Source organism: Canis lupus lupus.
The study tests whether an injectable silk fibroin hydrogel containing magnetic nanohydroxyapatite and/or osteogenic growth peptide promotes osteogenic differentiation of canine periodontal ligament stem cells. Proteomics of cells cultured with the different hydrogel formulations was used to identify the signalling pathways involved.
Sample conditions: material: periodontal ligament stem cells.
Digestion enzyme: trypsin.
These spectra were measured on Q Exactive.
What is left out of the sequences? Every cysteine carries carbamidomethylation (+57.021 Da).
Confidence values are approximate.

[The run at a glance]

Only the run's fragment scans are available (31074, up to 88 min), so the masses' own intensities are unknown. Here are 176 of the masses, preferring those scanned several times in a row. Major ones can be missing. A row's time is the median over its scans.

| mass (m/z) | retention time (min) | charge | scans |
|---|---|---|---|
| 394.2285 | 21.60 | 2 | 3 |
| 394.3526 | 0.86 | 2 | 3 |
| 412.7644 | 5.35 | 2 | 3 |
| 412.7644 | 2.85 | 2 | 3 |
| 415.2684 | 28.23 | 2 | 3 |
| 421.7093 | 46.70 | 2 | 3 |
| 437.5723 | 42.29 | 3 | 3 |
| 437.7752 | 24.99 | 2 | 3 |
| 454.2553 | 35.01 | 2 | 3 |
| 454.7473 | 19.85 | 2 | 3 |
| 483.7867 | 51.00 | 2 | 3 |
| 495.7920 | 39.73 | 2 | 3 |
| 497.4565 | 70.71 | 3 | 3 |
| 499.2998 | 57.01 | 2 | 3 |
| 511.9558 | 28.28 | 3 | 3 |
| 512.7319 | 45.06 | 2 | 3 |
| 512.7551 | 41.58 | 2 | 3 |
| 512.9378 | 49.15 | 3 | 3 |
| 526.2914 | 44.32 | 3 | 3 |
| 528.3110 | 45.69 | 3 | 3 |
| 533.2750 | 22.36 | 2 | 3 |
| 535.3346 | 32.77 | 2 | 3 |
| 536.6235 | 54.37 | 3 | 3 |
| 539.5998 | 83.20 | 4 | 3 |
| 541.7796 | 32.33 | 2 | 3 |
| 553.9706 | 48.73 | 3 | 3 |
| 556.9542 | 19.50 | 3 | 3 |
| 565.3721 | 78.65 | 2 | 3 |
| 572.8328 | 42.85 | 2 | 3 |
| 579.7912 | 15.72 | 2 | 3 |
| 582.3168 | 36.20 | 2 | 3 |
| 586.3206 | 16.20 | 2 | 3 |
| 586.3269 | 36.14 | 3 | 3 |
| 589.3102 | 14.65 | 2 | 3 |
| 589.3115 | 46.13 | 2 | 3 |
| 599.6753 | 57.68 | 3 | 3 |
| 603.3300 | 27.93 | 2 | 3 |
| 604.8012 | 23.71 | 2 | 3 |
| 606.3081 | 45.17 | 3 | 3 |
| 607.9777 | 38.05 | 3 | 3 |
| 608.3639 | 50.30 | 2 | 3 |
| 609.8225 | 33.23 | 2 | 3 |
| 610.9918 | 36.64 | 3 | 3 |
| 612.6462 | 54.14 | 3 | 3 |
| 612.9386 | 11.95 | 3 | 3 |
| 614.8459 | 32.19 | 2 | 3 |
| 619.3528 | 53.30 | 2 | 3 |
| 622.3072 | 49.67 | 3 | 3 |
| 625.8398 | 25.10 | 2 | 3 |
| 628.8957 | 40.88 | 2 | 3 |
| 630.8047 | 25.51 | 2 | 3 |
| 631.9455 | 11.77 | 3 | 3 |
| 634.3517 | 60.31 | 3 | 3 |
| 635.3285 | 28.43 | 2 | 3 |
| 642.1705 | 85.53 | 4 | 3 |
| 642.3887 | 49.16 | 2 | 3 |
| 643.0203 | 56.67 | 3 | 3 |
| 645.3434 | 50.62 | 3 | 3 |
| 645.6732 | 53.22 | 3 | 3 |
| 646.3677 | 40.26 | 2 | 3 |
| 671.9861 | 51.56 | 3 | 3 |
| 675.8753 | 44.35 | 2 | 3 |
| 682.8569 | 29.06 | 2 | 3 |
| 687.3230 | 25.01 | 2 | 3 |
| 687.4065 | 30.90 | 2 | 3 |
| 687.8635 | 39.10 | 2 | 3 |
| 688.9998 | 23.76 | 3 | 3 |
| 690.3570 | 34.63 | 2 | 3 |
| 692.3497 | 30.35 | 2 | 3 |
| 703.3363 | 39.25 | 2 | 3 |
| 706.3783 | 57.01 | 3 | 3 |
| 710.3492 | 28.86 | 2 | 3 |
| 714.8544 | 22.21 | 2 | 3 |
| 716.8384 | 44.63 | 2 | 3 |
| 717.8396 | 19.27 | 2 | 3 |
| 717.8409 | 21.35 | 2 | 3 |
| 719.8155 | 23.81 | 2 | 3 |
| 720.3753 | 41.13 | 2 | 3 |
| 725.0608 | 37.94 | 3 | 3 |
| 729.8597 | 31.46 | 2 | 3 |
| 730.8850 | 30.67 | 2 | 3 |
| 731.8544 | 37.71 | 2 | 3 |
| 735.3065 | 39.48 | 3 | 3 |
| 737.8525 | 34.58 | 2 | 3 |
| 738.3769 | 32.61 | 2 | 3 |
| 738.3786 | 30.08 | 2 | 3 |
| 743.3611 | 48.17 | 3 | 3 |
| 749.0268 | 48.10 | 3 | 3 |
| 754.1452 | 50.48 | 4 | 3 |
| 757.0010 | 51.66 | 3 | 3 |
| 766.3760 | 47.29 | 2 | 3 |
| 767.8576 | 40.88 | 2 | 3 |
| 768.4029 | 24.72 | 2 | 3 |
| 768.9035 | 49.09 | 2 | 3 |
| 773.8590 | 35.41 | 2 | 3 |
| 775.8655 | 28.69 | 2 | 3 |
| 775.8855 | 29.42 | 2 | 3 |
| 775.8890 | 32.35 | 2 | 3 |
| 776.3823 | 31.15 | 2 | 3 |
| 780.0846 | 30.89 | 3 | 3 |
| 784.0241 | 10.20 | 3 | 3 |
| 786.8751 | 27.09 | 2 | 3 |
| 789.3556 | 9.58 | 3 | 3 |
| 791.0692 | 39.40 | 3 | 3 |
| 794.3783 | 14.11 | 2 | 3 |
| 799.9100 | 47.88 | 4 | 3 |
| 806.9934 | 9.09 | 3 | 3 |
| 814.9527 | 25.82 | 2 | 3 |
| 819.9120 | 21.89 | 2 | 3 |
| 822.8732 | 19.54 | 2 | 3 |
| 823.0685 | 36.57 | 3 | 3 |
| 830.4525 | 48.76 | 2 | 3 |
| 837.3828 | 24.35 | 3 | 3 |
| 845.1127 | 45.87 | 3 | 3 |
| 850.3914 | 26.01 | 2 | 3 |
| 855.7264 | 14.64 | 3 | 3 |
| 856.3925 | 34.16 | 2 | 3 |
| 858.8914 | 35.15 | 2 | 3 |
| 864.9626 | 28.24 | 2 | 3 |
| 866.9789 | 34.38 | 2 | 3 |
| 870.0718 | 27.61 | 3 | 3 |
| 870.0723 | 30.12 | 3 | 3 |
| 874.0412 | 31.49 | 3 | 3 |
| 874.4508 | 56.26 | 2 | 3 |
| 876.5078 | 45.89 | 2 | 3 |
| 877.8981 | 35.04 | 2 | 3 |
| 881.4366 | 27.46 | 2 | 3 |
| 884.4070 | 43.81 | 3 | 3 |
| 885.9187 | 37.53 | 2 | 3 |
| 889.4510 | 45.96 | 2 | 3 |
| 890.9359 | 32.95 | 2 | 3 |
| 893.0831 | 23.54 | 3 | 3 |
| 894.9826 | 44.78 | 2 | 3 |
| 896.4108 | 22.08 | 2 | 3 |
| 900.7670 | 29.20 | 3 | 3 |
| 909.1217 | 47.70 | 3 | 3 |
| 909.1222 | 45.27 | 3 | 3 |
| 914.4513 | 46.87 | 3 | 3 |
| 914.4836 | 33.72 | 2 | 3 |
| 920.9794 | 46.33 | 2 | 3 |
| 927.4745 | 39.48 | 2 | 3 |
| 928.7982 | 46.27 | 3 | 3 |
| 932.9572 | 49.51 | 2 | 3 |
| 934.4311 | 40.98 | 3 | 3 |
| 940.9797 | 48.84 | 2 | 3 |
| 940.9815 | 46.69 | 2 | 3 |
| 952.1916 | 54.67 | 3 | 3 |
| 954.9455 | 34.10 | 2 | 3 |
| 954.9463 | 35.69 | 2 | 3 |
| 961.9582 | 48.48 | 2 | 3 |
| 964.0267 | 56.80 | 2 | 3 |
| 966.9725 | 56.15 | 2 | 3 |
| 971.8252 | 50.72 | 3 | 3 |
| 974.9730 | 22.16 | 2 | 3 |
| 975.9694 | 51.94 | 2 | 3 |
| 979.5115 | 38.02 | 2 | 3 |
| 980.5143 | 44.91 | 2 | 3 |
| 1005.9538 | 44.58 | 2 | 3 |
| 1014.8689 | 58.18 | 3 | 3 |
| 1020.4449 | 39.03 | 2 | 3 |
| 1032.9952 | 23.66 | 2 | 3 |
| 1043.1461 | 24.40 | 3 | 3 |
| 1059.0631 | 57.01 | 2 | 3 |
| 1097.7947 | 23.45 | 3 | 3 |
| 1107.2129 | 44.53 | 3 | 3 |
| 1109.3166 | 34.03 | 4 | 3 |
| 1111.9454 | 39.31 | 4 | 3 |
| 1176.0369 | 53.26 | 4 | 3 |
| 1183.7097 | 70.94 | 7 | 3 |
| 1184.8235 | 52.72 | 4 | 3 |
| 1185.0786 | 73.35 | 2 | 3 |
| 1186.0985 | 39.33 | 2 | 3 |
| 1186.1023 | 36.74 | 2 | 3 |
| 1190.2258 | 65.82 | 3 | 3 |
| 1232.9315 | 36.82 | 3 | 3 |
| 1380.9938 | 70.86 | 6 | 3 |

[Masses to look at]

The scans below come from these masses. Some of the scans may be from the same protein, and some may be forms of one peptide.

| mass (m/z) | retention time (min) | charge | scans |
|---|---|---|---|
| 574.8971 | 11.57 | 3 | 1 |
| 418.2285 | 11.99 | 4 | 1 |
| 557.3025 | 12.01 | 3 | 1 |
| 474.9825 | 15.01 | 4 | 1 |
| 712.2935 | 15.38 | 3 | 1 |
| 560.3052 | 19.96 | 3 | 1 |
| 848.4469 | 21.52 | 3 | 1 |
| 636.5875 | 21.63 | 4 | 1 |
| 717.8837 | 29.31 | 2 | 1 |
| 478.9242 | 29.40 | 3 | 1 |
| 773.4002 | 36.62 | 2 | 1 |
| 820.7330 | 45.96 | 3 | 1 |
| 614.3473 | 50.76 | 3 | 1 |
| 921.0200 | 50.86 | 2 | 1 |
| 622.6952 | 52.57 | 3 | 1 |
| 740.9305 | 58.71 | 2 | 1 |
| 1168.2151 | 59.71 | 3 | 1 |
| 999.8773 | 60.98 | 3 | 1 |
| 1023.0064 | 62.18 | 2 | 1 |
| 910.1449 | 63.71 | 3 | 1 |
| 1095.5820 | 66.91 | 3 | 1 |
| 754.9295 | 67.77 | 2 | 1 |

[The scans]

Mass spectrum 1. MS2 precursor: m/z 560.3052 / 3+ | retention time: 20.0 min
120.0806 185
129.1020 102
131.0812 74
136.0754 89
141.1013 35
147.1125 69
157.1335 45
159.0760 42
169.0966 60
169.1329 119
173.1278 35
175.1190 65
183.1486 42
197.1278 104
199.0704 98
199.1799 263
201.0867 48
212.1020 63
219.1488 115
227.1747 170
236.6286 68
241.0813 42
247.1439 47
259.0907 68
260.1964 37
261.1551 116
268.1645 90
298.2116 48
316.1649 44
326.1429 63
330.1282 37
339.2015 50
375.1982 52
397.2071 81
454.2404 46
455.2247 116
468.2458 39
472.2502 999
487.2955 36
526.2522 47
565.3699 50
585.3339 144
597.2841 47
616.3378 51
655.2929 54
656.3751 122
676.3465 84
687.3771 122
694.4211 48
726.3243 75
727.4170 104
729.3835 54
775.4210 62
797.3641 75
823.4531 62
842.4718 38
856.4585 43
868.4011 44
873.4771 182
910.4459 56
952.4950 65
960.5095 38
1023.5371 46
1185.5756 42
Peptide call: LIAPVAEEEAAIPNNK, probability 99%
Protein: L-lactate dehydrogenase (LDHB, A0A8C0Z6I0)
Annotation: 147.1125: y1 | 261.1551: y2 | 131.0812: y2²⁺ | 375.1982: y3 | 472.2502: y4 | 236.6286: y4²⁺ | 585.3339: y5 | 656.3751: y6 | 856.4585: y8 | 1185.5756: y11 | 227.1747: b2 | 298.2116: b3 | 565.3699: b6 | 823.4531: b8 | 952.4950: b9 | 1023.5371: b10 | 129.1020: y1-H2O | 454.2404: y4-H2O | 455.2247: y4-NH3 | 199.1799: a2 | 141.1013: int. AP-CO | 169.0966: int. AP | 169.1329: int. PV-CO | 197.1278: int. PV | 201.0867: int. AE | 212.1020: int. PN | 241.0813: int. EE-H2O | 259.0907: int. EE | 268.1645: int. APV | 326.1429: int. PNN | 330.1282: int. AEE | 339.2015: int. APVA | 397.2071: int. PVAE | 526.2522: int. PVAEE | 655.2929: int. PVAEEE

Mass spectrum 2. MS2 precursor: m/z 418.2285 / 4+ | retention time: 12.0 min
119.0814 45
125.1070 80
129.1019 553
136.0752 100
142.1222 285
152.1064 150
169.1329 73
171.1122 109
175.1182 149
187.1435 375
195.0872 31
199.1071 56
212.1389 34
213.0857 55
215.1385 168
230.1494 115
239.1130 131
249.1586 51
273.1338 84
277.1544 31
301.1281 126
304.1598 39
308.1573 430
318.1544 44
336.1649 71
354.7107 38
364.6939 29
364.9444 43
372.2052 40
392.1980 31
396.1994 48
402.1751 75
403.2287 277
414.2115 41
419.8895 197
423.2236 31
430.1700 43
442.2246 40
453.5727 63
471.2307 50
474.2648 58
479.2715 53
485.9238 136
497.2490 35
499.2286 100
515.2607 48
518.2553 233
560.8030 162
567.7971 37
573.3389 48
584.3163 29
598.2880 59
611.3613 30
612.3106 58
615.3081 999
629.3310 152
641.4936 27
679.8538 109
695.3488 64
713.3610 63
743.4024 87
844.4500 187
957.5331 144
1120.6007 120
Peptide call: LTPTHYLTKPDVER, probability 99%
Protein: Dolichyl-diphosphooligosaccharide--protein glycosyltransferase subunit 2 (RPN2, F1PCT7)
Annotation: 175.1182: y1 | 304.1598: y2 | 403.2287: y3 | 518.2553: y4 | 615.3081: y5 | 308.1573: y5²⁺ | 743.4024: y6 | 372.2052: y6²⁺ | 844.4500: y7 | 957.5331: y8 | 479.2715: y8²⁺ | 1120.6007: y9 | 560.8030: y9²⁺ | 629.3310: y10²⁺ | 419.8895: y10³⁺ | 679.8538: y11²⁺ | 453.5727: y11³⁺ | 485.9238: y12³⁺ | 364.6939: y12⁴⁺ | 215.1385: b2 | 713.3610: b6 | 423.2236: b11³⁺ | 414.2115: y7-NH3²⁺ | 695.3488: b6-H2O | 187.1435: a2 | 171.1122: int. TP-CO | 199.1071: int. TP | 212.1389: int. TK-H2O | 213.0857: int. PD | 230.1494: int. TK | 239.1130: int. TH | 249.1586: int. YL-CO | 273.1338: int. HY-CO | 277.1544: int. YL | 301.1281: int. HY | 318.1544: int. PTH-H2O | 336.1649: int. PTH | 402.1751: int. THY | 499.2286: int. PTHY | 515.2607: int. THYL | 612.3106: int. PTHYL | 136.0752: imm Y | 364.9444: y12⁴⁺ iso1

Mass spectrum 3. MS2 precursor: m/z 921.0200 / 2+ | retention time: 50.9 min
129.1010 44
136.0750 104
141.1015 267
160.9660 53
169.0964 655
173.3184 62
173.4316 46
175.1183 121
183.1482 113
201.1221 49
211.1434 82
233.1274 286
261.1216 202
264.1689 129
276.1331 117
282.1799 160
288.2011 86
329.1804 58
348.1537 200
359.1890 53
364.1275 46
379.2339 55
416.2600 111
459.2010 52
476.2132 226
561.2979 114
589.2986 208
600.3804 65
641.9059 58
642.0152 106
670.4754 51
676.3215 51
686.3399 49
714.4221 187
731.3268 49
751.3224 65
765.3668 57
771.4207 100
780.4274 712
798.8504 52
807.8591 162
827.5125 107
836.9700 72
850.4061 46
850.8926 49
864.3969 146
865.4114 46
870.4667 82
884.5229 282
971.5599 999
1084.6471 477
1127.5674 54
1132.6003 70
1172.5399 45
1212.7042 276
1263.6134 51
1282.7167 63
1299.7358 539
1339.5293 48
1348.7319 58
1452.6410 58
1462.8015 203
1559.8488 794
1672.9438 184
Peptide call: APLPYSQISGLNALQLR, probability 99%
Protein: Phosphatidylinositol glycan anchor biosynthesis class S (PIGS, A0A8C0TB26)
Annotation: 175.1183: y1 | 288.2011: y2 | 416.2600: y3 | 600.3804: y5 | 714.4221: y6 | 827.5125: y7 | 884.5229: y8 | 971.5599: y9 | 1084.6471: y10 | 1212.7042: y11 | 1299.7358: y12 | 1462.8015: y13 | 1559.8488: y14 | 780.4274: y14²⁺ | 1672.9438: y15 | 836.9700: y15²⁺ | 169.0964: b2 | 282.1799: b3 | 379.2339: b4 | 870.4667: b8 | 1282.7167: y12-NH3 | 771.4207: y14-H2O²⁺ | 264.1689: b3-H2O | 141.1015: a2 | 183.1482: int. PL-CO | 201.1221: int. IS | 211.1434: int. PL | 233.1274: int. PY-CO | 261.1216: int. PY | 329.1804: int. SQI | 348.1537: int. PYS | 476.2132: int. PYSQ | 589.2986: int. PYSQI | 136.0750: imm Y

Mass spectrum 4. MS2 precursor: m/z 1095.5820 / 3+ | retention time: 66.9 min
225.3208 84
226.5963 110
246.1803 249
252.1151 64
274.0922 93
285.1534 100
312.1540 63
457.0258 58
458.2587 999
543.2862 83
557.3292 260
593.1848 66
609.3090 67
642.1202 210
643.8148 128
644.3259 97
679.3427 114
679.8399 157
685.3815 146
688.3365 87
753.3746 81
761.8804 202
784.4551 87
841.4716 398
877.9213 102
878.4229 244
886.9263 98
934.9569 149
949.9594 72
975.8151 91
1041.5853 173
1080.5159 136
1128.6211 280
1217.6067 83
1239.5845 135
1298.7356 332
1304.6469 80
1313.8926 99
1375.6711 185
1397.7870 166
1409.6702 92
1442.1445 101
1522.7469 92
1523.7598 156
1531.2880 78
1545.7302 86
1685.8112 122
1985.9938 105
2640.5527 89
Peptide call: ASLDRPFTSLESAFYSIVGLSSLGVQVPDVK selected as M+2, probability 99%
Protein: Dolichyl-diphosphooligosaccharide--protein glycosyltransferase subunit 2 (RPN2, F1PCT7)
Annotation: 246.1803: y2 | 458.2587: y4 | 557.3292: y5 | 685.3815: y6 | 784.4551: y7 | 841.4716: y8 | 1041.5853: y10 | 1128.6211: y11 | 1298.7356: y13 | 1397.7870: y14 | 543.2862: b5 | 1217.6067: b11 | 609.3090: b11²⁺ | 1304.6469: b12 | 1375.6711: b13 | 688.3365: b13²⁺ | 1522.7469: b14 | 761.8804: b14²⁺ | 1685.8112: b15 | 886.9263: b16²⁺ | 643.8148: b12-H2O²⁺ | 679.3427: b13-H2O²⁺ | 679.8399: b13-NH3²⁺ | 753.3746: b14-NH3²⁺ | 877.9213: b16-H2O²⁺ | 878.4229: b16-NH3²⁺ | 934.9569: b17-NH3²⁺ | 285.1534: int. GVQ | 312.1540: int. VPD | 1523.7598: b14 iso1

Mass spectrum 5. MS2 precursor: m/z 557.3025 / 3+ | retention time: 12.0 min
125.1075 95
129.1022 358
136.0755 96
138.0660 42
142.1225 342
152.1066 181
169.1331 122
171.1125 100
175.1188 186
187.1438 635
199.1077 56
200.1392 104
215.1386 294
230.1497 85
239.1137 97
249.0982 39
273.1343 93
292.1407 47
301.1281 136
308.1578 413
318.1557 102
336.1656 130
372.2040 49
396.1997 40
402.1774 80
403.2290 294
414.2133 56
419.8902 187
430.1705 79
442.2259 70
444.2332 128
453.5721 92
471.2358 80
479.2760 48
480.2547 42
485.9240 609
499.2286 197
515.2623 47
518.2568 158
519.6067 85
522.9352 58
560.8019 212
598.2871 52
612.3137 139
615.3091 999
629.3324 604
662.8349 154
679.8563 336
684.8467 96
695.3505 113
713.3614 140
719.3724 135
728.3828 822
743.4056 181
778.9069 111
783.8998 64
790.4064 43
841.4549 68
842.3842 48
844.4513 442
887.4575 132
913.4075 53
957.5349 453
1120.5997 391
Same neutral mass as scan 2, at another charge and at about the same time. Shared peaks include that scan's y8, y8²⁺, y9, y9²⁺, y10²⁺, y11²⁺, y11³⁺ and y12³⁺.
Peptide call: LTPTHYLTKPDVER, probability 99%
Protein: Dolichyl-diphosphooligosaccharide--protein glycosyltransferase subunit 2 (RPN2, F1PCT7)
Annotation: 175.1188: y1 | 403.2290: y3 | 518.2568: y4 | 615.3091: y5 | 308.1578: y5²⁺ | 743.4056: y6 | 372.2040: y6²⁺ | 844.4513: y7 | 957.5349: y8 | 479.2760: y8²⁺ | 1120.5997: y9 | 560.8019: y9²⁺ | 629.3324: y10²⁺ | 679.8563: y11²⁺ | 453.5721: y11³⁺ | 728.3828: y12²⁺ | 485.9240: y12³⁺ | 778.9069: y13²⁺ | 519.6067: y13³⁺ | 215.1386: b2 | 713.3614: b6 | 598.2871: y5-NH3 | 414.2133: y7-NH3²⁺ | 719.3724: y12-H2O²⁺ | 695.3505: b6-H2O | 187.1438: a2 | 171.1125: int. TP-CO | 199.1077: int. TP | 230.1497: int. TK | 239.1137: int. TH | 273.1343: int. HY-CO | 301.1281: int. HY | 318.1557: int. PTH-H2O | 336.1656: int. PTH | 402.1774: int. THY | 442.2259: int. TKPD | 499.2286: int. PTHY | 515.2623: int. THYL | 612.3137: int. PTHYL | 136.0755: imm Y

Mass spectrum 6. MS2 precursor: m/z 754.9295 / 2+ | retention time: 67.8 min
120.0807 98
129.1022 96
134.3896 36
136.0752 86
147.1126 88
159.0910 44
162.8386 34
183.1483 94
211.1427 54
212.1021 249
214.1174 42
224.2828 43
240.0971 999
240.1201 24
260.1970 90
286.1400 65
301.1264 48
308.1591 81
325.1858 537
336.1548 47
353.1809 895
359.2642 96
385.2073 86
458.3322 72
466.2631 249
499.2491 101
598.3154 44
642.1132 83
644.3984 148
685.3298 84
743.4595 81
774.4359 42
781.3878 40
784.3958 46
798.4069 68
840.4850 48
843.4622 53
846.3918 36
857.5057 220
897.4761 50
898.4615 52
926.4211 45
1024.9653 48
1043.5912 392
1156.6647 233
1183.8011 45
Peptide call: (+27.99)-NPILWNVADVVIK, probability 85%; another sequence or form, probability 15%
Protein: Dolichyl-diphosphooligosaccharide--protein glycosyltransferase subunit 2 (RPN2, F1PCT7)
Annotation: 147.1126: y1 | 260.1970: y2 | 359.2642: y3 | 458.3322: y4 | 644.3984: y6 | 743.4595: y7 | 857.5057: y8 | 1043.5912: y9 | 1156.6647: y10 | 240.0971: b2 | 353.1809: b3 | 466.2631: b4 | 129.1022: y1-H2O | 840.4850: y8-NH3 | 336.1548: b3-NH3 | 212.1021: a2 | 325.1858: a3 | 183.1483: int. PI-CO | 211.1427: int. PI | 214.1174: int. NV | 286.1400: int. VAD | 301.1264: int. WN | 385.2073: int. VADV | 159.0910: imm W

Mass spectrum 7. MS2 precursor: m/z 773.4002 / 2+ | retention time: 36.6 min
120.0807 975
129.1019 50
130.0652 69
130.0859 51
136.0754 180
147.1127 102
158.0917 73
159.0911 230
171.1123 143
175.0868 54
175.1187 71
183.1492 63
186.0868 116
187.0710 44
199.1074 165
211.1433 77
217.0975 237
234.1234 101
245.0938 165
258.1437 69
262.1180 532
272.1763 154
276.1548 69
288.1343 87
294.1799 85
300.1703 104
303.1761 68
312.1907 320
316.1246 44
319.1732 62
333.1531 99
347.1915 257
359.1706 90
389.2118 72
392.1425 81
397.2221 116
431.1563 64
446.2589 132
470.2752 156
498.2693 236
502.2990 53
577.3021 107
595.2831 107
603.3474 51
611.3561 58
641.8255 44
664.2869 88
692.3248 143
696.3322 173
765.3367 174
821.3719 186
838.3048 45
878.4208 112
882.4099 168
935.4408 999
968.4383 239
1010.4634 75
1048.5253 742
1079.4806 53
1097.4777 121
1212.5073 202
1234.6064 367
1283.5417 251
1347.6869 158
Peptide call: TPLWIGLTSEEGSR, probability 99%
Protein: C-type mannose receptor 2 (MRC2, A0A8P0NF18)
Annotation: 175.1187: y1 | 319.1732: y3 | 664.2869: y6 | 765.3367: y7 | 878.4208: y8 | 935.4408: y9 | 1048.5253: y10 | 1234.6064: y11 | 1347.6869: y12 | 199.1074: b2 | 312.1907: b3 | 498.2693: b4 | 611.3561: b5 | 158.0917: y1-NH3 | 294.1799: b3-H2O | 171.1123: a2 | 470.2752: a4 | 397.2221: int. PLW | 159.0911: imm W
Looks chimeric with: FNADEFEDMVAEK (2+), giving 147.1127: y1 | 262.1180: b2 | 276.1548: y2 | 333.1531: b3 | 347.1915: y3 | 446.2589: y4 | 577.3021: y5 | 692.3248: y6 | 821.3719: y7 | 968.4383: y8 | 1097.4777: y9 | 1212.5073: y10 | 1283.5417: y11

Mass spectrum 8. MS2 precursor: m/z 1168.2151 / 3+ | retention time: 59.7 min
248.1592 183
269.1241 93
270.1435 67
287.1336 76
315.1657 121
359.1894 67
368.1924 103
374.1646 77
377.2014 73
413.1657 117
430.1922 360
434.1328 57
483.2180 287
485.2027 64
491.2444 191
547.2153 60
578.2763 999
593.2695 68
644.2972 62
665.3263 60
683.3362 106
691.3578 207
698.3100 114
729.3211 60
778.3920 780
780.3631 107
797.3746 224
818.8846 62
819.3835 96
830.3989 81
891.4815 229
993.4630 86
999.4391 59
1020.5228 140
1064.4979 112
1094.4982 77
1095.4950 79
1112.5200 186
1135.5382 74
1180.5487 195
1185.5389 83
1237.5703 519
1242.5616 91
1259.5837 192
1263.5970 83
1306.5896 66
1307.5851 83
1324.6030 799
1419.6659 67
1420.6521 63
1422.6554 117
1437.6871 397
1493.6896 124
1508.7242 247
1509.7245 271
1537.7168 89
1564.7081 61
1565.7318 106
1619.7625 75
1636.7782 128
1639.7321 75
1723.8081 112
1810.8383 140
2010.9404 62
Peptide call: SNLDPGNVDSLFYAAQSSQALSGCEISISNETK, probability 99%
Protein: Dolichyl-diphosphooligosaccharide--protein glycosyltransferase subunit 2 (RPN2, F1PCT7)
Annotation: 248.1592: y2 | 377.2014: y3 | 491.2444: y4 | 578.2763: y5 | 691.3578: y6 | 778.3920: y7 | 891.4815: y8 | 1020.5228: y9 | 1180.5487: y10 | 1237.5703: y11 | 1324.6030: y12 | 1437.6871: y13 | 1508.7242: y14 | 1636.7782: y15 | 818.8846: y15²⁺ | 1723.8081: y16 | 1810.8383: y17 | 315.1657: b3 | 430.1922: b4 | 698.3100: b7 | 797.3746: b8 | 999.4391: b10 | 1112.5200: b11 | 1259.5837: b12 | 1422.6554: b13 | 1493.6896: b14 | 1564.7081: b15 | 359.1894: y3-H2O | 1306.5896: y12-H2O | 1307.5851: y12-NH3 | 1419.6659: y13-H2O | 1420.6521: y13-NH3 | 1619.7625: y15-NH3 | 413.1657: b4-NH3 | 1094.4982: b11-H2O | 1095.4950: b11-NH3 | 1242.5616: b12-NH3 | 269.1241: int. PGN | 287.1336: int. AQS | 368.1924: int. PGNV | 374.1646: int. AQSS | 434.1328: int. SGCE | 483.2180: int. PGNVD | 819.3835: y15²⁺ iso1 | 1509.7245: y14 iso1

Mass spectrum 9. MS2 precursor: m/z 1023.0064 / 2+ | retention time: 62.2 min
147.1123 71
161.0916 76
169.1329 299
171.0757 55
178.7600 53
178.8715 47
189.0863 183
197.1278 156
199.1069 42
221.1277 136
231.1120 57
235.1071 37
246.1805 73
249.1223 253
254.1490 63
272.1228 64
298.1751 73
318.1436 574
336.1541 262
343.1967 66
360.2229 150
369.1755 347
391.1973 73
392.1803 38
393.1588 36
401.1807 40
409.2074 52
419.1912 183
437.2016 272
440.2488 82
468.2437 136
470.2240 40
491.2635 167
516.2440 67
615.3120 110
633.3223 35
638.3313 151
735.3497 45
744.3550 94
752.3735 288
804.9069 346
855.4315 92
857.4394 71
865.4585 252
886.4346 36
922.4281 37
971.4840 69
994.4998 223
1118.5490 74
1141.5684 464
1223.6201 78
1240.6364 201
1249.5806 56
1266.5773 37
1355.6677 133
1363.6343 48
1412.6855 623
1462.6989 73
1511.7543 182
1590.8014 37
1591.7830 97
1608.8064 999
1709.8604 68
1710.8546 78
Peptide call: TSFTPVGDVFELNFMNVK, probability 99%
Protein: Dolichyl-diphosphooligosaccharide--protein glycosyltransferase subunit 2 (RPN2, F1PCT7)
Annotation: 147.1123: y1 | 246.1805: y2 | 360.2229: y3 | 491.2635: y4 | 638.3313: y5 | 752.3735: y6 | 865.4585: y7 | 994.4998: y8 | 1141.5684: y9 | 1240.6364: y10 | 1355.6677: y11 | 1412.6855: y12 | 1511.7543: y13 | 1608.8064: y14 | 804.9069: y14²⁺ | 1709.8604: y15 | 855.4315: y15²⁺ | 189.0863: b2 | 336.1541: b3 | 437.2016: b4 | 633.3223: b6 | 343.1967: y3-NH3 | 735.3497: y6-NH3 | 1223.6201: y10-NH3 | 1590.8014: y14-H2O | 1591.7830: y14-NH3 | 171.0757: b2-H2O | 318.1436: b3-H2O | 419.1912: b4-H2O | 516.2440: b5-H2O | 615.3120: b6-H2O | 886.4346: b9-H2O | 161.0916: a2 | 409.2074: a4 | 169.1329: int. PV-CO | 197.1278: int. PV | 199.1069: int. TP | 221.1277: int. FT-CO | 231.1120: int. FT-H2O | 235.1071: int. SF | 249.1223: int. FT | 254.1490: int. PVG | 272.1228: int. VGD | 298.1751: int. TPV | 369.1755: int. PVGD | 393.1588: int. NFM | 468.2437: int. PVGDV | 1710.8546: y15 iso1

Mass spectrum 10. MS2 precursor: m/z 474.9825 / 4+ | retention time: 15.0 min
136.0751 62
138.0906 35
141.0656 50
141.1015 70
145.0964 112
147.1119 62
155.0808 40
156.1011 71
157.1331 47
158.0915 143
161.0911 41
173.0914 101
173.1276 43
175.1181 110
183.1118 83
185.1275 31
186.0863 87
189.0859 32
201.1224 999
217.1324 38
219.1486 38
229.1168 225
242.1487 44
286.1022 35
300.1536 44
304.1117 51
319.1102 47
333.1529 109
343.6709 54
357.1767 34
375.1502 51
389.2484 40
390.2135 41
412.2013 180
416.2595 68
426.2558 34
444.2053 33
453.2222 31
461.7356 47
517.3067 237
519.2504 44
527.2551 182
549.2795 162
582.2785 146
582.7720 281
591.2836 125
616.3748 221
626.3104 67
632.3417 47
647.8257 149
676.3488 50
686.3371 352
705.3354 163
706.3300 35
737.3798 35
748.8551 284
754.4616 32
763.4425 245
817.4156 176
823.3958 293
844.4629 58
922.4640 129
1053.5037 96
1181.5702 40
Peptide call: DLATSDIQMVHHCTIR, probability 99%
Protein: Sarcoglycan alpha (SGCA, A0A8I3NCD7)
Annotation: 175.1181: y1 | 389.2484: y3 | 549.2795: y4 | 686.3371: y5 | 343.6709: y5²⁺ | 823.3958: y6 | 412.2013: y6²⁺ | 922.4640: y7 | 461.7356: y7²⁺ | 1053.5037: y8 | 527.2551: y8²⁺ | 1181.5702: y9 | 591.2836: y9²⁺ | 647.8257: y10²⁺ | 705.3354: y11²⁺ | 748.8551: y12²⁺ | 229.1168: b2 | 300.1536: b3 | 158.0915: y1-NH3 | 453.2222: y7-NH3²⁺ | 582.2785: y9-H2O²⁺ | 582.7720: y9-NH3²⁺ | 201.1224: a2 | 145.0964: int. AT-CO | 155.0808: int. AT-H2O | 157.1331: int. LA-CO | 161.0911: int. TS-CO | 173.0914: int. AT | 185.1275: int. LA | 189.0859: int. TS | 242.1487: int. IQ | 286.1022: int. TSD-H2O | 304.1117: int. TSD | 357.1767: int. DIQ | 375.1502: int. ATSD | 444.2053: int. SDIQ

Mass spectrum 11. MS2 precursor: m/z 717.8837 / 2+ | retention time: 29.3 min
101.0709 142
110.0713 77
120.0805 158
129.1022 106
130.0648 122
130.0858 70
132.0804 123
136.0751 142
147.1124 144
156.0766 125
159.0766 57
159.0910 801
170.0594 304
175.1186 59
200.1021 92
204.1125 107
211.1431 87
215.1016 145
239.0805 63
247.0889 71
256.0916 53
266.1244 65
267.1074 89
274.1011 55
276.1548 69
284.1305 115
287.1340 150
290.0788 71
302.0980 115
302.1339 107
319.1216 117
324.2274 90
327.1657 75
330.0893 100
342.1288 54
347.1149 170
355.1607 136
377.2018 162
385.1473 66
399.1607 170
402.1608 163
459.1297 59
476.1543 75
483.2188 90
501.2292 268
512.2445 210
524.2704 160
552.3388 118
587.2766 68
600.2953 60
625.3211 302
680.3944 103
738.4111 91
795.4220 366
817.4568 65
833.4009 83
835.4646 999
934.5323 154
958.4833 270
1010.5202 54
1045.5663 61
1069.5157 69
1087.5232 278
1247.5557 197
Peptide call: VDSAQVPLILDQH, probability 99%
Protein: Sarcoglycan alpha (SGCA, A0A8I3NCD7)
Annotation: 156.0766: y1 | 399.1607: y3 | 512.2445: y4 | 738.4111: y6 | 835.4646: y7 | 934.5323: y8 | 215.1016: b2 | 302.1339: b3 | 501.2292: b5 | 600.2953: b6 | 266.1244: y2-H2O | 267.1074: y2-NH3 | 817.4568: y7-H2O | 1045.5663: y9-NH3 | 355.1607: b4-H2O | 483.2188: b5-H2O | 256.0916: int. DSA-H2O | 274.1011: int. DSA | 287.1340: int. SAQ | 324.2274: int. PLI | 402.1608: int. DSAQ | 552.3388: int. PLILD | 680.3944: int. PLILDQ | 101.0709: imm Q | 110.0713: imm H
Looks chimeric with: WCEYGLTFTEK (2+), giving 147.1124: y1 | 276.1548: y2 | 347.1149: b2 | 377.2018: y3 | 476.1543: b3 | 524.2704: y4 | 625.3211: y5 | 795.4220: y7 | 958.4833: y8 | 1087.5232: y9 | 1247.5557: y10

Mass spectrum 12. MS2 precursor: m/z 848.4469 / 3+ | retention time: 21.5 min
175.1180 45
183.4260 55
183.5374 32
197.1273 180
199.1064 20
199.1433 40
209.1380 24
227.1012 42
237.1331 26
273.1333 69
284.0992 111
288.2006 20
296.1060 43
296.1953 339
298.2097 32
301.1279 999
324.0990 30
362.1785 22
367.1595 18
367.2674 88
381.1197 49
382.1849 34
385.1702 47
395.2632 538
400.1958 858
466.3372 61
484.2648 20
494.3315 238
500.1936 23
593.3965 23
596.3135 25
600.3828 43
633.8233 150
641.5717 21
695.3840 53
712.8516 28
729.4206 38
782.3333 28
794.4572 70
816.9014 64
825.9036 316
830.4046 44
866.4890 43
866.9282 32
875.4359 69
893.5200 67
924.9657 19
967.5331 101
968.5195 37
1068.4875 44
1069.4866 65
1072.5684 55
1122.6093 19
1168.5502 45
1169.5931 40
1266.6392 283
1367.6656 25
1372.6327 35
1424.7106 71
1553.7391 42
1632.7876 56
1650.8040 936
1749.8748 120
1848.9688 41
Peptide call: YHVPVVVVPEGTPSDTHEQAILR, probability 99%
Protein: Dolichyl-diphosphooligosaccharide--protein glycosyltransferase subunit 2 (RPN2, F1PCT7)
Annotation: 175.1180: y1 | 288.2006: y2 | 600.3828: y5 | 729.4206: y6 | 866.4890: y7 | 967.5331: y8 | 484.2648: y8²⁺ | 1169.5931: y10 | 1266.6392: y11 | 633.8233: y11²⁺ | 1367.6656: y12 | 1424.7106: y13 | 712.8516: y13²⁺ | 1553.7391: y14 | 1650.8040: y15 | 825.9036: y15²⁺ | 1749.8748: y16 | 875.4359: y16²⁺ | 1848.9688: y17 | 924.9657: y17²⁺ | 1072.5684: y20²⁺ | 301.1279: b2 | 400.1958: b3 | 596.3135: b5 | 695.3840: b6 | 794.4572: b7 | 893.5200: b8 | 1632.7876: y15-H2O | 816.9014: y15-H2O²⁺ | 866.9282: y16-NH3²⁺ | 382.1849: b3-H2O | 830.4046: b16-H2O²⁺ | 273.1333: a2 | 197.1273: int. VP | 199.1064: int. TP | 199.1433: int. VV | 209.1380: int. HV-CO | 227.1012: int. PE | 237.1331: int. HV | 296.1953: int. VPV | 298.2097: int. VVV | 385.1702: int. PEGT | 395.2632: int. VPVV | 494.3315: int. PVVVV

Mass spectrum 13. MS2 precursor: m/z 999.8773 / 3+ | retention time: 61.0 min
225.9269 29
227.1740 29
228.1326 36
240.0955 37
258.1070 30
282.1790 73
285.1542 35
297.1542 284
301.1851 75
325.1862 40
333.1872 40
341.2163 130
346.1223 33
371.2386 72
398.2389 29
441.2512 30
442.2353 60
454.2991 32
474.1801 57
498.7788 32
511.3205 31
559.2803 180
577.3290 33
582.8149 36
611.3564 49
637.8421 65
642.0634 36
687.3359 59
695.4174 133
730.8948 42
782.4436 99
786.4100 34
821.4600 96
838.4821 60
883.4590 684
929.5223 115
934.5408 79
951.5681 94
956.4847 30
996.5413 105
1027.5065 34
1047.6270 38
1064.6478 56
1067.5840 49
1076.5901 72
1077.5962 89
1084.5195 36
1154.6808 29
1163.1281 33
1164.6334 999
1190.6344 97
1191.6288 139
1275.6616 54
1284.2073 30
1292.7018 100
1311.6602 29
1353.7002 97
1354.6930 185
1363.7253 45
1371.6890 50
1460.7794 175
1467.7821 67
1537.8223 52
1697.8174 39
Peptide call: IINLGPVMLISEEQPAQPALPVQPEGTR, probability 99%
Protein: phosphatidylinositol-4,5-bisphosphate 4-phosphatase (A0A8C0T774)
Annotation: 333.1872: y3 | 559.2803: y5 | 687.3359: y6 | 786.4100: y7 | 883.4590: y8 | 442.2353: y8²⁺ | 996.5413: y9 | 498.7788: y9²⁺ | 1067.5840: y10 | 1164.6334: y11 | 582.8149: y11²⁺ | 1292.7018: y12 | 1363.7253: y13 | 1460.7794: y14 | 730.8948: y14²⁺ | 227.1740: b2 | 341.2163: b3 | 454.2991: b4 | 511.3205: b5 | 838.4821: b8 | 951.5681: b9 | 1064.6478: b10 | 1537.8223: b14 | 1275.6616: y12-NH3 | 637.8421: y12-H2O²⁺ | 821.4600: b8-NH3 | 934.5408: b9-NH3 | 1047.6270: b10-NH3 | 228.1326: int. IN | 240.0955: int. EQ-H2O | 258.1070: int. EQ | 282.1790: int. PAL | 285.1542: int. NLG | 297.1542: int. QPA | 325.1862: int. PVQ | 346.1223: int. SEE | 398.2389: int. INLG | 441.2512: int. PVML | 474.1801: int. SEEQ
Looks chimeric with: ATENDIYNFFSPLNPVR (2+), giving 371.2386: y3 | 695.4174: y6 | 782.4436: y7 | 929.5223: y8 | 1076.5901: y9

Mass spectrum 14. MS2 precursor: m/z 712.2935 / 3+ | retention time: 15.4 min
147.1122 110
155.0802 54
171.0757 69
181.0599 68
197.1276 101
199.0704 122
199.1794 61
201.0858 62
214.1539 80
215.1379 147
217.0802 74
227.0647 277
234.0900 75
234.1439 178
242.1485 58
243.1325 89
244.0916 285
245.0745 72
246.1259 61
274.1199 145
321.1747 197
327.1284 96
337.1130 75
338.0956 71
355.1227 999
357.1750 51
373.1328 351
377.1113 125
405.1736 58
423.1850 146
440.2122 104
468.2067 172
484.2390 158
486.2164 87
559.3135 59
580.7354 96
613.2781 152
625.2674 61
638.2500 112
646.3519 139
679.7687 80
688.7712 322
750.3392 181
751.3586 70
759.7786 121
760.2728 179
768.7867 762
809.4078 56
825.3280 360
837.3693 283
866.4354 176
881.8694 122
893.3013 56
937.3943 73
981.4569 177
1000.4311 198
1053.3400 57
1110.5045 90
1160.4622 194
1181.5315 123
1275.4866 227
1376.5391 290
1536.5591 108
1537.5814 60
Peptide call: EDQLLCTDCYSHEYSSK, probability 99%
Protein: Four and a half LIM domains 2 (FHL2, A0A8C0PHY3)
Annotation: 147.1122: y1 | 234.1439: y2 | 321.1747: y3 | 484.2390: y4 | 613.2781: y5 | 750.3392: y6 | 837.3693: y7 | 1000.4311: y8 | 1160.4622: y9 | 580.7354: y9²⁺ | 1275.4866: y10 | 638.2500: y10²⁺ | 1376.5391: y11 | 688.7712: y11²⁺ | 1536.5591: y12 | 768.7867: y12²⁺ | 825.3280: y13²⁺ | 881.8694: y14²⁺ | 245.0745: b2 | 373.1328: b3 | 486.2164: b4 | 679.7687: y11-H2O²⁺ | 759.7786: y12-H2O²⁺ | 760.2728: y12-NH3²⁺ | 227.0647: b2-H2O | 355.1227: b3-H2O | 468.2067: b4-H2O | 217.0802: a2 | 214.1539: int. QL-CO | 242.1485: int. QL | 244.0916: int. DQ | 246.1259: int. LC-CO | 274.1199: int. LC | 357.1750: int. DQL | 377.1113: int. CTD
Looks chimeric with: ELAEDGYSGVEVR (2+), giving 243.1325: b2 | 559.3135: y5 | 646.3519: y6 | 809.4078: y7 | 866.4354: y8 | 981.4569: y9 | 1110.5045: y10 | 1181.5315: y11

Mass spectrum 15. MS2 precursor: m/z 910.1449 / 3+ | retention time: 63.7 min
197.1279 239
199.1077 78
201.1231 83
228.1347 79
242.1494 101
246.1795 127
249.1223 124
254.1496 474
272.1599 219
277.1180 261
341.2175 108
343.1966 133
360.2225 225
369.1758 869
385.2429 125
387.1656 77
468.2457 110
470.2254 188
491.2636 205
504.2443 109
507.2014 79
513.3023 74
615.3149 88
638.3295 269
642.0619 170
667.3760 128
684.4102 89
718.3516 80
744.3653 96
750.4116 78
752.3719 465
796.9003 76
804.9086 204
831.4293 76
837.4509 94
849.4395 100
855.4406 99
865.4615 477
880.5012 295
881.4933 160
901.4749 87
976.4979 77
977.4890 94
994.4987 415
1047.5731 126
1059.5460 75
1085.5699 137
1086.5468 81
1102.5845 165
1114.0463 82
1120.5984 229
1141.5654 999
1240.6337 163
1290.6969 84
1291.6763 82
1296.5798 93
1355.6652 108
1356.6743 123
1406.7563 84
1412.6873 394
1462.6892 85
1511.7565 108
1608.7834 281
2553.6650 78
Relative to scan 9, this peptide measures about 683.41 Da heavier. The peaks in common include scan 9's y9, y10, y11, y12, y13, y14, y14²⁺ and y15²⁺. Shifted by that mass: that scan's b4 to 1120.5984 (b10 here).
Peptide call: ATVLQK(+43.01)TSFTPVGDVFELNFMNVK, probability 90%
Protein: Dolichyl-diphosphooligosaccharide--protein glycosyltransferase subunit 2 (RPN2, F1PCT7)
Annotation: 246.1795: y2 | 360.2225: y3 | 491.2636: y4 | 638.3295: y5 | 752.3719: y6 | 865.4615: y7 | 994.4987: y8 | 1141.5654: y9 | 1240.6337: y10 | 1355.6652: y11 | 1412.6873: y12 | 1511.7565: y13 | 1608.7834: y14 | 804.9086: y14²⁺ | 855.4406: y15²⁺ | 272.1599: b3 | 385.2429: b4 | 513.3023: b5 | 684.4102: b6 | 1120.5984: b10 | 343.1966: y3-NH3 | 976.4979: y8-H2O | 977.4890: y8-NH3 | 254.1496: b3-H2O | 667.3760: b6-NH3 | 1102.5845: b10-H2O | 197.1279: int. PV | 199.1077: int. TP | 201.1231: int. TV | 228.1347: int. LN | 242.1494: int. LQ | 249.1223: int. FT | 277.1180: int. FE | 341.2175: int. VLQ | 369.1758: int. PVGD | 468.2457: int. PVGDV | 504.2443: int. FELN | 507.2014: int. NFMN | 615.3149: int. PVGDVF | 1356.6743: y11 iso1

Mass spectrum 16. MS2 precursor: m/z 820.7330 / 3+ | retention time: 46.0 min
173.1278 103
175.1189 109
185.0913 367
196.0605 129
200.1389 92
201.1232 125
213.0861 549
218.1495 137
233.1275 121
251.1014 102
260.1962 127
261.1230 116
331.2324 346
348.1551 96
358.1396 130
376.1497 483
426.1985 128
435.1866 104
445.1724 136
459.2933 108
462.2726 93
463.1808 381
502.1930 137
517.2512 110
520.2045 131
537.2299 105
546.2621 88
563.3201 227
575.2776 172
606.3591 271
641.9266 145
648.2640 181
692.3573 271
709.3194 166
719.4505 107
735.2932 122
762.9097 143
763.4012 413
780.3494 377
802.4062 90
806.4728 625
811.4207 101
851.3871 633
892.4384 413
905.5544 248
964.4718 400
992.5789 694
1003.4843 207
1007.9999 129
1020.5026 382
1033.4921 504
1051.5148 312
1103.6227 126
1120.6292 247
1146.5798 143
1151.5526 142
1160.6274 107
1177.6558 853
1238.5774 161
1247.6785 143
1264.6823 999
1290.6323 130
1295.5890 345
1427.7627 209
Peptide call: ALEHEEAALSLGSMQEAETMLAK selected as M+1, probability 99%
Protein: Phosphatidylinositol glycan anchor biosynthesis class S (PIGS, A0A8C0TB26)
Annotation: 218.1495: y2 | 331.2324: y3 | 462.2726: y4 | 563.3201: y5 | 692.3573: y6 | 763.4012: y7 | 892.4384: y8 | 1020.5026: y9 | 1151.5526: y10 | 1238.5774: y11 | 1295.5890: y12 | 709.3194: b6 | 780.3494: b7 | 851.3871: b8 | 426.1985: b8²⁺ | 964.4718: b9 | 1051.5148: b10 | 200.1389: y2-H2O | 201.1232: y2-NH3 | 1003.4843: y9-NH3 | 1033.4921: b10-H2O | 517.2512: b10-H2O²⁺ | 1146.5798: b11-H2O | 1290.6323: b13-H2O

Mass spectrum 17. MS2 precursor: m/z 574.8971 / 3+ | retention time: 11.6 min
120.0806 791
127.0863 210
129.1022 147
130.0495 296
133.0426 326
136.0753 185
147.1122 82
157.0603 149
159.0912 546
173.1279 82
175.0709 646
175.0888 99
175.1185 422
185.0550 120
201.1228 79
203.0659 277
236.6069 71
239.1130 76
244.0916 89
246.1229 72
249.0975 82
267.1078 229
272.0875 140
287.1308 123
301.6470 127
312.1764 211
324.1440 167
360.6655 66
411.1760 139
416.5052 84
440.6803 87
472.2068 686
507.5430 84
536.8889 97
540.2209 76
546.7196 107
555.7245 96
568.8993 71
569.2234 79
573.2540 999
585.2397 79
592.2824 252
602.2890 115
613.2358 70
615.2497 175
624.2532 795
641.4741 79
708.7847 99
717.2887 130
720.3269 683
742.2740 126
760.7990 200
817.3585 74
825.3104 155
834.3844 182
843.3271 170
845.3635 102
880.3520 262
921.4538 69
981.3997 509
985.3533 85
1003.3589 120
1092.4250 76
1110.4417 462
Peptide call: DSSWHETCFTCHR, probability 99%
Protein: Four and a half LIM domains 2 (FHL2, A0A8C0PHY3)
Annotation: 175.1185: y1 | 312.1764: y2 | 472.2068: y3 | 236.6069: y3²⁺ | 573.2540: y4 | 287.1308: y4²⁺ | 720.3269: y5 | 360.6655: y5²⁺ | 880.3520: y6 | 440.6803: y6²⁺ | 981.3997: y7 | 1110.4417: y8 | 555.7245: y8²⁺ | 624.2532: y9²⁺ | 717.2887: y10²⁺ | 507.5430: y11³⁺ | 203.0659: b2 | 613.2358: b5 | 742.2740: b6 | 843.3271: b7 | 1003.3589: b8 | 1092.4250: y8-H2O | 546.7196: y8-H2O²⁺ | 615.2497: y9-H2O²⁺ | 708.7847: y10-NH3²⁺ | 185.0550: b2-H2O | 272.0875: b3-H2O | 825.3104: b7-H2O | 175.0709: a2 | 585.2397: a5 | 569.2234: prec-NH3³⁺ | 239.1130: int. HE-CO | 249.0975: int. HE-H2O | 267.1078: int. HE | 324.1440: int. WH | 411.1760: int. SWH | 540.2209: int. SWHE | 120.0806: imm F | 133.0426: imm C(cam) | 159.0912: imm W

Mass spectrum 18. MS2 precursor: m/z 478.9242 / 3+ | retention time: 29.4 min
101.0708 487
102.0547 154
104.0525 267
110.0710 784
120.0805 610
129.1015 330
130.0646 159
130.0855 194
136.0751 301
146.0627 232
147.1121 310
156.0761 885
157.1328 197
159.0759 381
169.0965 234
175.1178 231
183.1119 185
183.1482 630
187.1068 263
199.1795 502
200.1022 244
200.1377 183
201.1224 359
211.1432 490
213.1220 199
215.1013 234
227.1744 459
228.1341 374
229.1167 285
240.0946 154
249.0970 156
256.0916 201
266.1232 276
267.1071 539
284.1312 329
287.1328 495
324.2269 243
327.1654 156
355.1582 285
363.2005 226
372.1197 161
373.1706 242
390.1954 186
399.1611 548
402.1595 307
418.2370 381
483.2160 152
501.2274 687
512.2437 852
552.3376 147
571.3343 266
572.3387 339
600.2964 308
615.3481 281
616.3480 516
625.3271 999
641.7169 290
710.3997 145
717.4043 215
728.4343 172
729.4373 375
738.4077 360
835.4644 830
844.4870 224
Same neutral mass as scan 11, in a different charge state and at about the same time. Recurring here: scan 11's b2, b5, b6, y1, y3, y4, y6 and y7.
Peptide call: VDSAQVPLILDQH, probability 99%
Protein: Sarcoglycan alpha (SGCA, A0A8I3NCD7)
Annotation: 156.0761: y1 | 284.1312: y2 | 399.1611: y3 | 512.2437: y4 | 625.3271: y5 | 738.4077: y6 | 835.4644: y7 | 418.2370: y7²⁺ | 215.1013: b2 | 373.1706: b4 | 501.2274: b5 | 600.2964: b6 | 266.1232: y2-H2O | 267.1071: y2-NH3 | 355.1582: b4-H2O | 483.2160: b5-H2O | 187.1068: a2 | 287.1328: int. SAQ | 324.2269: int. PLI | 402.1595: int. DSAQ | 552.3376: int. PLILD | 101.0708: imm Q | 110.0710: imm H

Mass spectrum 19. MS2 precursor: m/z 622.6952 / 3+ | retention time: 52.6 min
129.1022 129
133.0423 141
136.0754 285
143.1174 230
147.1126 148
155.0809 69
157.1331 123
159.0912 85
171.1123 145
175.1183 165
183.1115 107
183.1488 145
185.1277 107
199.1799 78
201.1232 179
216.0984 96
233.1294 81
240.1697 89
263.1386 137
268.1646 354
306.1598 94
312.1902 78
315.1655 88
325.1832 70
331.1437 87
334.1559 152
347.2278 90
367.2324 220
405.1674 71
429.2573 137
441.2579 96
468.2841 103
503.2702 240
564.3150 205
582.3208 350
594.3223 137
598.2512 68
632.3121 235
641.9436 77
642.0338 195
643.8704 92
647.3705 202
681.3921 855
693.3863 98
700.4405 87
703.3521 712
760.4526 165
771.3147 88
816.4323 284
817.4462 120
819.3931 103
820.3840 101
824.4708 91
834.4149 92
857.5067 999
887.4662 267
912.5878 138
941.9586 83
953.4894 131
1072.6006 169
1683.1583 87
Peptide call: (+26.02)-LQVTNVLSQPLTQATVK, probability 90%
Protein: Dolichyl-diphosphooligosaccharide--protein glycosyltransferase subunit 2 (RPN2, F1PCT7)
Annotation: 147.1126: y1 | 347.2278: y3 | 647.3705: y6 | 760.4526: y7 | 857.5067: y8 | 429.2573: y8²⁺ | 1072.6006: y10 | 268.1646: b2 | 367.2324: b3 | 468.2841: b4 | 582.3208: b5 | 681.3921: b6 | 129.1022: y1-H2O | 201.1232: y4-NH3²⁺ | 564.3150: b5-H2O | 240.1697: a2 | 216.0984: int. TN | 312.1902: int. PLT | 315.1655: int. VTN

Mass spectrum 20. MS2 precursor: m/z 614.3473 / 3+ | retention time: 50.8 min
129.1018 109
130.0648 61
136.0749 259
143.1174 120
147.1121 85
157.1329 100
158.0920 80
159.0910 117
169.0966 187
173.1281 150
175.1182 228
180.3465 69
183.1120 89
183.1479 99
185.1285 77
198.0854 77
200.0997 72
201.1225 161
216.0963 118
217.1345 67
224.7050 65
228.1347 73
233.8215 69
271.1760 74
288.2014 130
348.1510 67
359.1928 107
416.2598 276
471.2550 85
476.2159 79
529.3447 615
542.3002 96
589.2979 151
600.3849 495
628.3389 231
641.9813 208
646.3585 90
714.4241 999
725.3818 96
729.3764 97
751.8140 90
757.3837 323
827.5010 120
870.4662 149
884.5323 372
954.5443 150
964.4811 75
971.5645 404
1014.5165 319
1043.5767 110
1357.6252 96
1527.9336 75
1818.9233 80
Same neutral mass as scan 3, at another charge and at about the same time. Recurring here: that scan's y1, y2, y3, y5, y6, y7, y8 and y9.
Peptide call: APLPYSQISGLNALQLR, probability 99%
Protein: Phosphatidylinositol glycan anchor biosynthesis class S (PIGS, A0A8C0TB26)
Annotation: 175.1182: y1 | 288.2014: y2 | 416.2598: y3 | 529.3447: y4 | 600.3849: y5 | 714.4241: y6 | 827.5010: y7 | 884.5323: y8 | 971.5645: y9 | 169.0966: b2 | 542.3002: b5 | 757.3837: b7 | 870.4662: b8 | 1014.5165: b10 | 158.0920: y1-NH3 | 271.1760: y2-NH3 | 954.5443: y9-NH3 | 157.1329: int. AL-CO | 173.1281: int. IS-CO | 183.1120: int. IS-H2O | 185.1285: int. AL | 198.0854: int. SQ-H2O | 201.1225: int. IS | 216.0963: int. SQ | 228.1347: int. LN | 471.2550: int. PLPY | 476.2159: int. PYSQ | 589.2979: int. PYSQI | 136.0749: imm Y

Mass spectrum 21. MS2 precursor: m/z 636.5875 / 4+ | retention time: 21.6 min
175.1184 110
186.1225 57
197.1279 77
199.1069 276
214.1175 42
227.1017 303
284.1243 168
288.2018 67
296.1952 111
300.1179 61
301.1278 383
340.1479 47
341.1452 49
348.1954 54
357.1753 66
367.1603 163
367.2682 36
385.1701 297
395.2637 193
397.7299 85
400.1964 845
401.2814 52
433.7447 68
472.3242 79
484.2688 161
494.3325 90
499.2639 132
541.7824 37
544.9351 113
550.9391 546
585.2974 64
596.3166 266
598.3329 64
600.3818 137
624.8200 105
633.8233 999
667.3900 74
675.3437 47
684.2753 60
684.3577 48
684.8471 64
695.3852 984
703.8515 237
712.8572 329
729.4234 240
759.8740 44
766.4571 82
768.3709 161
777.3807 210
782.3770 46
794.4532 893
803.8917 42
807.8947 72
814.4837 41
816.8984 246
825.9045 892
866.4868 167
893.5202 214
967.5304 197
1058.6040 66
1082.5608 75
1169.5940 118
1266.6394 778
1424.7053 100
The same neutral mass as scan 12, at another charge and at about the same time. Shared peaks include that scan's y8, y8²⁺, y10, y11, y11²⁺, y13, y13²⁺ and y15²⁺.
Peptide call: YHVPVVVVPEGTPSDTHEQAILR, probability 99%
Protein: Dolichyl-diphosphooligosaccharide--protein glycosyltransferase subunit 2 (RPN2, F1PCT7)
Annotation: 175.1184: y1 | 288.2018: y2 | 401.2814: y3 | 472.3242: y4 | 600.3818: y5 | 729.4234: y6 | 866.4868: y7 | 433.7447: y7²⁺ | 967.5304: y8 | 484.2688: y8²⁺ | 1082.5608: y9 | 541.7824: y9²⁺ | 1169.5940: y10 | 585.2974: y10²⁺ | 1266.6394: y11 | 633.8233: y11²⁺ | 1424.7053: y13 | 712.8572: y13²⁺ | 777.3807: y14²⁺ | 825.9045: y15²⁺ | 550.9391: y15³⁺ | 301.1278: b2 | 400.1964: b3 | 596.3166: b5 | 695.3852: b6 | 348.1954: b6²⁺ | 794.4532: b7 | 397.7299: b7²⁺ | 893.5202: b8 | 624.8200: y11-H2O²⁺ | 675.3437: y12-H2O²⁺ | 703.8515: y13-H2O²⁺ | 768.3709: y14-H2O²⁺ | 816.8984: y15-H2O²⁺ | 667.3900: a6 | 766.4571: a7 | 197.1279: int. VP | 199.1069: int. TP | 227.1017: int. PE | 284.1243: int. PEG | 296.1952: int. VPV | 300.1179: int. PSD | 385.1701: int. PEGT | 395.2637: int. VPVV | 494.3325: int. PVVVV

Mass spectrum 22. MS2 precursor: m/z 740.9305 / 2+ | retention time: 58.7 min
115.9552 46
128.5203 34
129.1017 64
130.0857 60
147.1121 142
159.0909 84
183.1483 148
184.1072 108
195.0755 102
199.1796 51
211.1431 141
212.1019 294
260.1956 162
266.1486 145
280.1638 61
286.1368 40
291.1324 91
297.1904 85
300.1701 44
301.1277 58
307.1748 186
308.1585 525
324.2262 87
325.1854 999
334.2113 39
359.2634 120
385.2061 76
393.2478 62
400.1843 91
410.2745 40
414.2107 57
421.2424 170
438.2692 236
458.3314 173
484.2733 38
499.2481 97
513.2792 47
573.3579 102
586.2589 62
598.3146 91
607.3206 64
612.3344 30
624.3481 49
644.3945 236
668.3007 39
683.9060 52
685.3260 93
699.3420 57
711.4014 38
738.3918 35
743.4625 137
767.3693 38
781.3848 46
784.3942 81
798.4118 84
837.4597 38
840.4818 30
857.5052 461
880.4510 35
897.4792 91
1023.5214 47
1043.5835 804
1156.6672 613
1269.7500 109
Against scan 6, this peptide measures about 28.00 Da lighter. Shared peaks include scan 6's y2, y3, y4, y6, y7, y8, y9 and y10. Shifted by that mass: scan 6's b2 to 212.1019, b3 to 325.1854, b4 to 438.2692.
Peptide call: NPILWNVADVVIK, probability 99%
Protein: Dolichyl-diphosphooligosaccharide--protein glycosyltransferase subunit 2 (RPN2, F1PCT7)
Annotation: 147.1121: y1 | 260.1956: y2 | 359.2634: y3 | 458.3314: y4 | 573.3579: y5 | 644.3945: y6 | 743.4625: y7 | 857.5052: y8 | 1043.5835: y9 | 1156.6672: y10 | 1269.7500: y11 | 683.9060: y12²⁺ | 212.1019: b2 | 325.1854: b3 | 438.2692: b4 | 624.3481: b5 | 738.3918: b6 | 837.4597: b7 | 1023.5214: b9 | 129.1017: y1-H2O | 130.0857: y1-NH3 | 840.4818: y8-NH3 | 195.0755: b2-NH3 | 307.1748: b3-H2O | 308.1585: b3-NH3 | 421.2424: b4-NH3 | 607.3206: b5-NH3 | 184.1072: a2 | 297.1904: a3 | 410.2745: a4 | 183.1483: int. PI-CO | 211.1431: int. PI | 286.1368: int. VAD | 300.1701: int. LW | 301.1277: int. WN | 324.2262: int. PIL | 385.2061: int. VADV | 414.2107: int. LWN | 513.2792: int. LWNV | 159.0909: imm W

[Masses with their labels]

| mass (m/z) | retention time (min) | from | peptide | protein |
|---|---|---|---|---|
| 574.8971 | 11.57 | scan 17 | DSSWHETCFTCHR | FHL2 |
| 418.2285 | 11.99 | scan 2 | LTPTHYLTKPDVER | RPN2 |
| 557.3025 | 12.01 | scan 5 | LTPTHYLTKPDVER | RPN2 |
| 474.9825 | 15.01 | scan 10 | DLATSDIQMVHHCTIR | SGCA |
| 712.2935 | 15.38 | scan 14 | EDQLLCTDCYSHEYSSK | FHL2 |
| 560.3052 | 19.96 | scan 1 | LIAPVAEEEAAIPNNK | LDHB |
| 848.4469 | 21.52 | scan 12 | YHVPVVVVPEGTPSDTHEQAILR | RPN2 |
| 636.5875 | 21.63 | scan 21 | YHVPVVVVPEGTPSDTHEQAILR | RPN2 |
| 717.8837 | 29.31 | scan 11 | VDSAQVPLILDQH | SGCA |
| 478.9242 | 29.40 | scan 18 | VDSAQVPLILDQH | SGCA |
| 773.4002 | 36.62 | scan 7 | TPLWIGLTSEEGSR | MRC2 |
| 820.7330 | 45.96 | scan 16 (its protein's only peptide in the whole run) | ALEHEEAALSLGSMQEAETMLAK selected as M+1 | PIGS (rests on one peptide) |
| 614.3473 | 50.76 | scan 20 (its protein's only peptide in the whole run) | APLPYSQISGLNALQLR | PIGS (rests on one peptide) |
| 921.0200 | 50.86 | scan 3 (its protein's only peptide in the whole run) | APLPYSQISGLNALQLR | PIGS (rests on one peptide) |
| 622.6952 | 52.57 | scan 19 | (+26.02)-LQVTNVLSQPLTQATVK | RPN2 |
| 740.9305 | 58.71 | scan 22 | NPILWNVADVVIK | RPN2 |
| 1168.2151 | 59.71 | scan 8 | SNLDPGNVDSLFYAAQSSQALSGCEISISNETK | RPN2 |
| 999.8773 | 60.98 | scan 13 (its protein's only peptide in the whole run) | IINLGPVMLISEEQPAQPALPVQPEGTR | phosphatidylinositol-4,5-bisphosphate 4-phosphatase (A0A8C0T774) (rests on one peptide) |
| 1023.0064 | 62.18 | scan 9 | TSFTPVGDVFELNFMNVK | RPN2 |
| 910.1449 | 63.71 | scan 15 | ATVLQK(+43.01)TSFTPVGDVFELNFMNVK | RPN2 |
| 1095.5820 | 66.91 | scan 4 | ASLDRPFTSLESAFYSIVGLSSLGVQVPDVK selected as M+2 | RPN2 |
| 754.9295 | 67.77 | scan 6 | (+27.99)-NPILWNVADVVIK | RPN2 |

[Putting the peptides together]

- Scans 2, 4, 5, 6, 8, 9, 12, 15, 19, 21 and 22: 8 peptides of Dolichyl-diphosphooligosaccharide--protein glycosyltransferase subunit 2 (RPN2, F1PCT7). These scans cover residues 23-36, 39-69, 77-109, 267-306, 317-340 and 492-504 of its 631 residues.
- Scans 3, 16 and 20: 2 peptides of Phosphatidylinositol glycan anchor biosynthesis class S (PIGS, A0A8C0TB26). These scans cover residues 44-60 and 111-133 of its 555 residues.
- Scans 10, 11 and 18: 2 peptides of Sarcoglycan alpha (SGCA, A0A8I3NCD7). These scans cover residues 331-346 and 383-395 of its 395 residues.
- Scans 14 and 17: 2 peptides of Four and a half LIM domains 2 (FHL2, A0A8C0PHY3). These scans cover residues 84-100 and 119-131 of its 279 residues.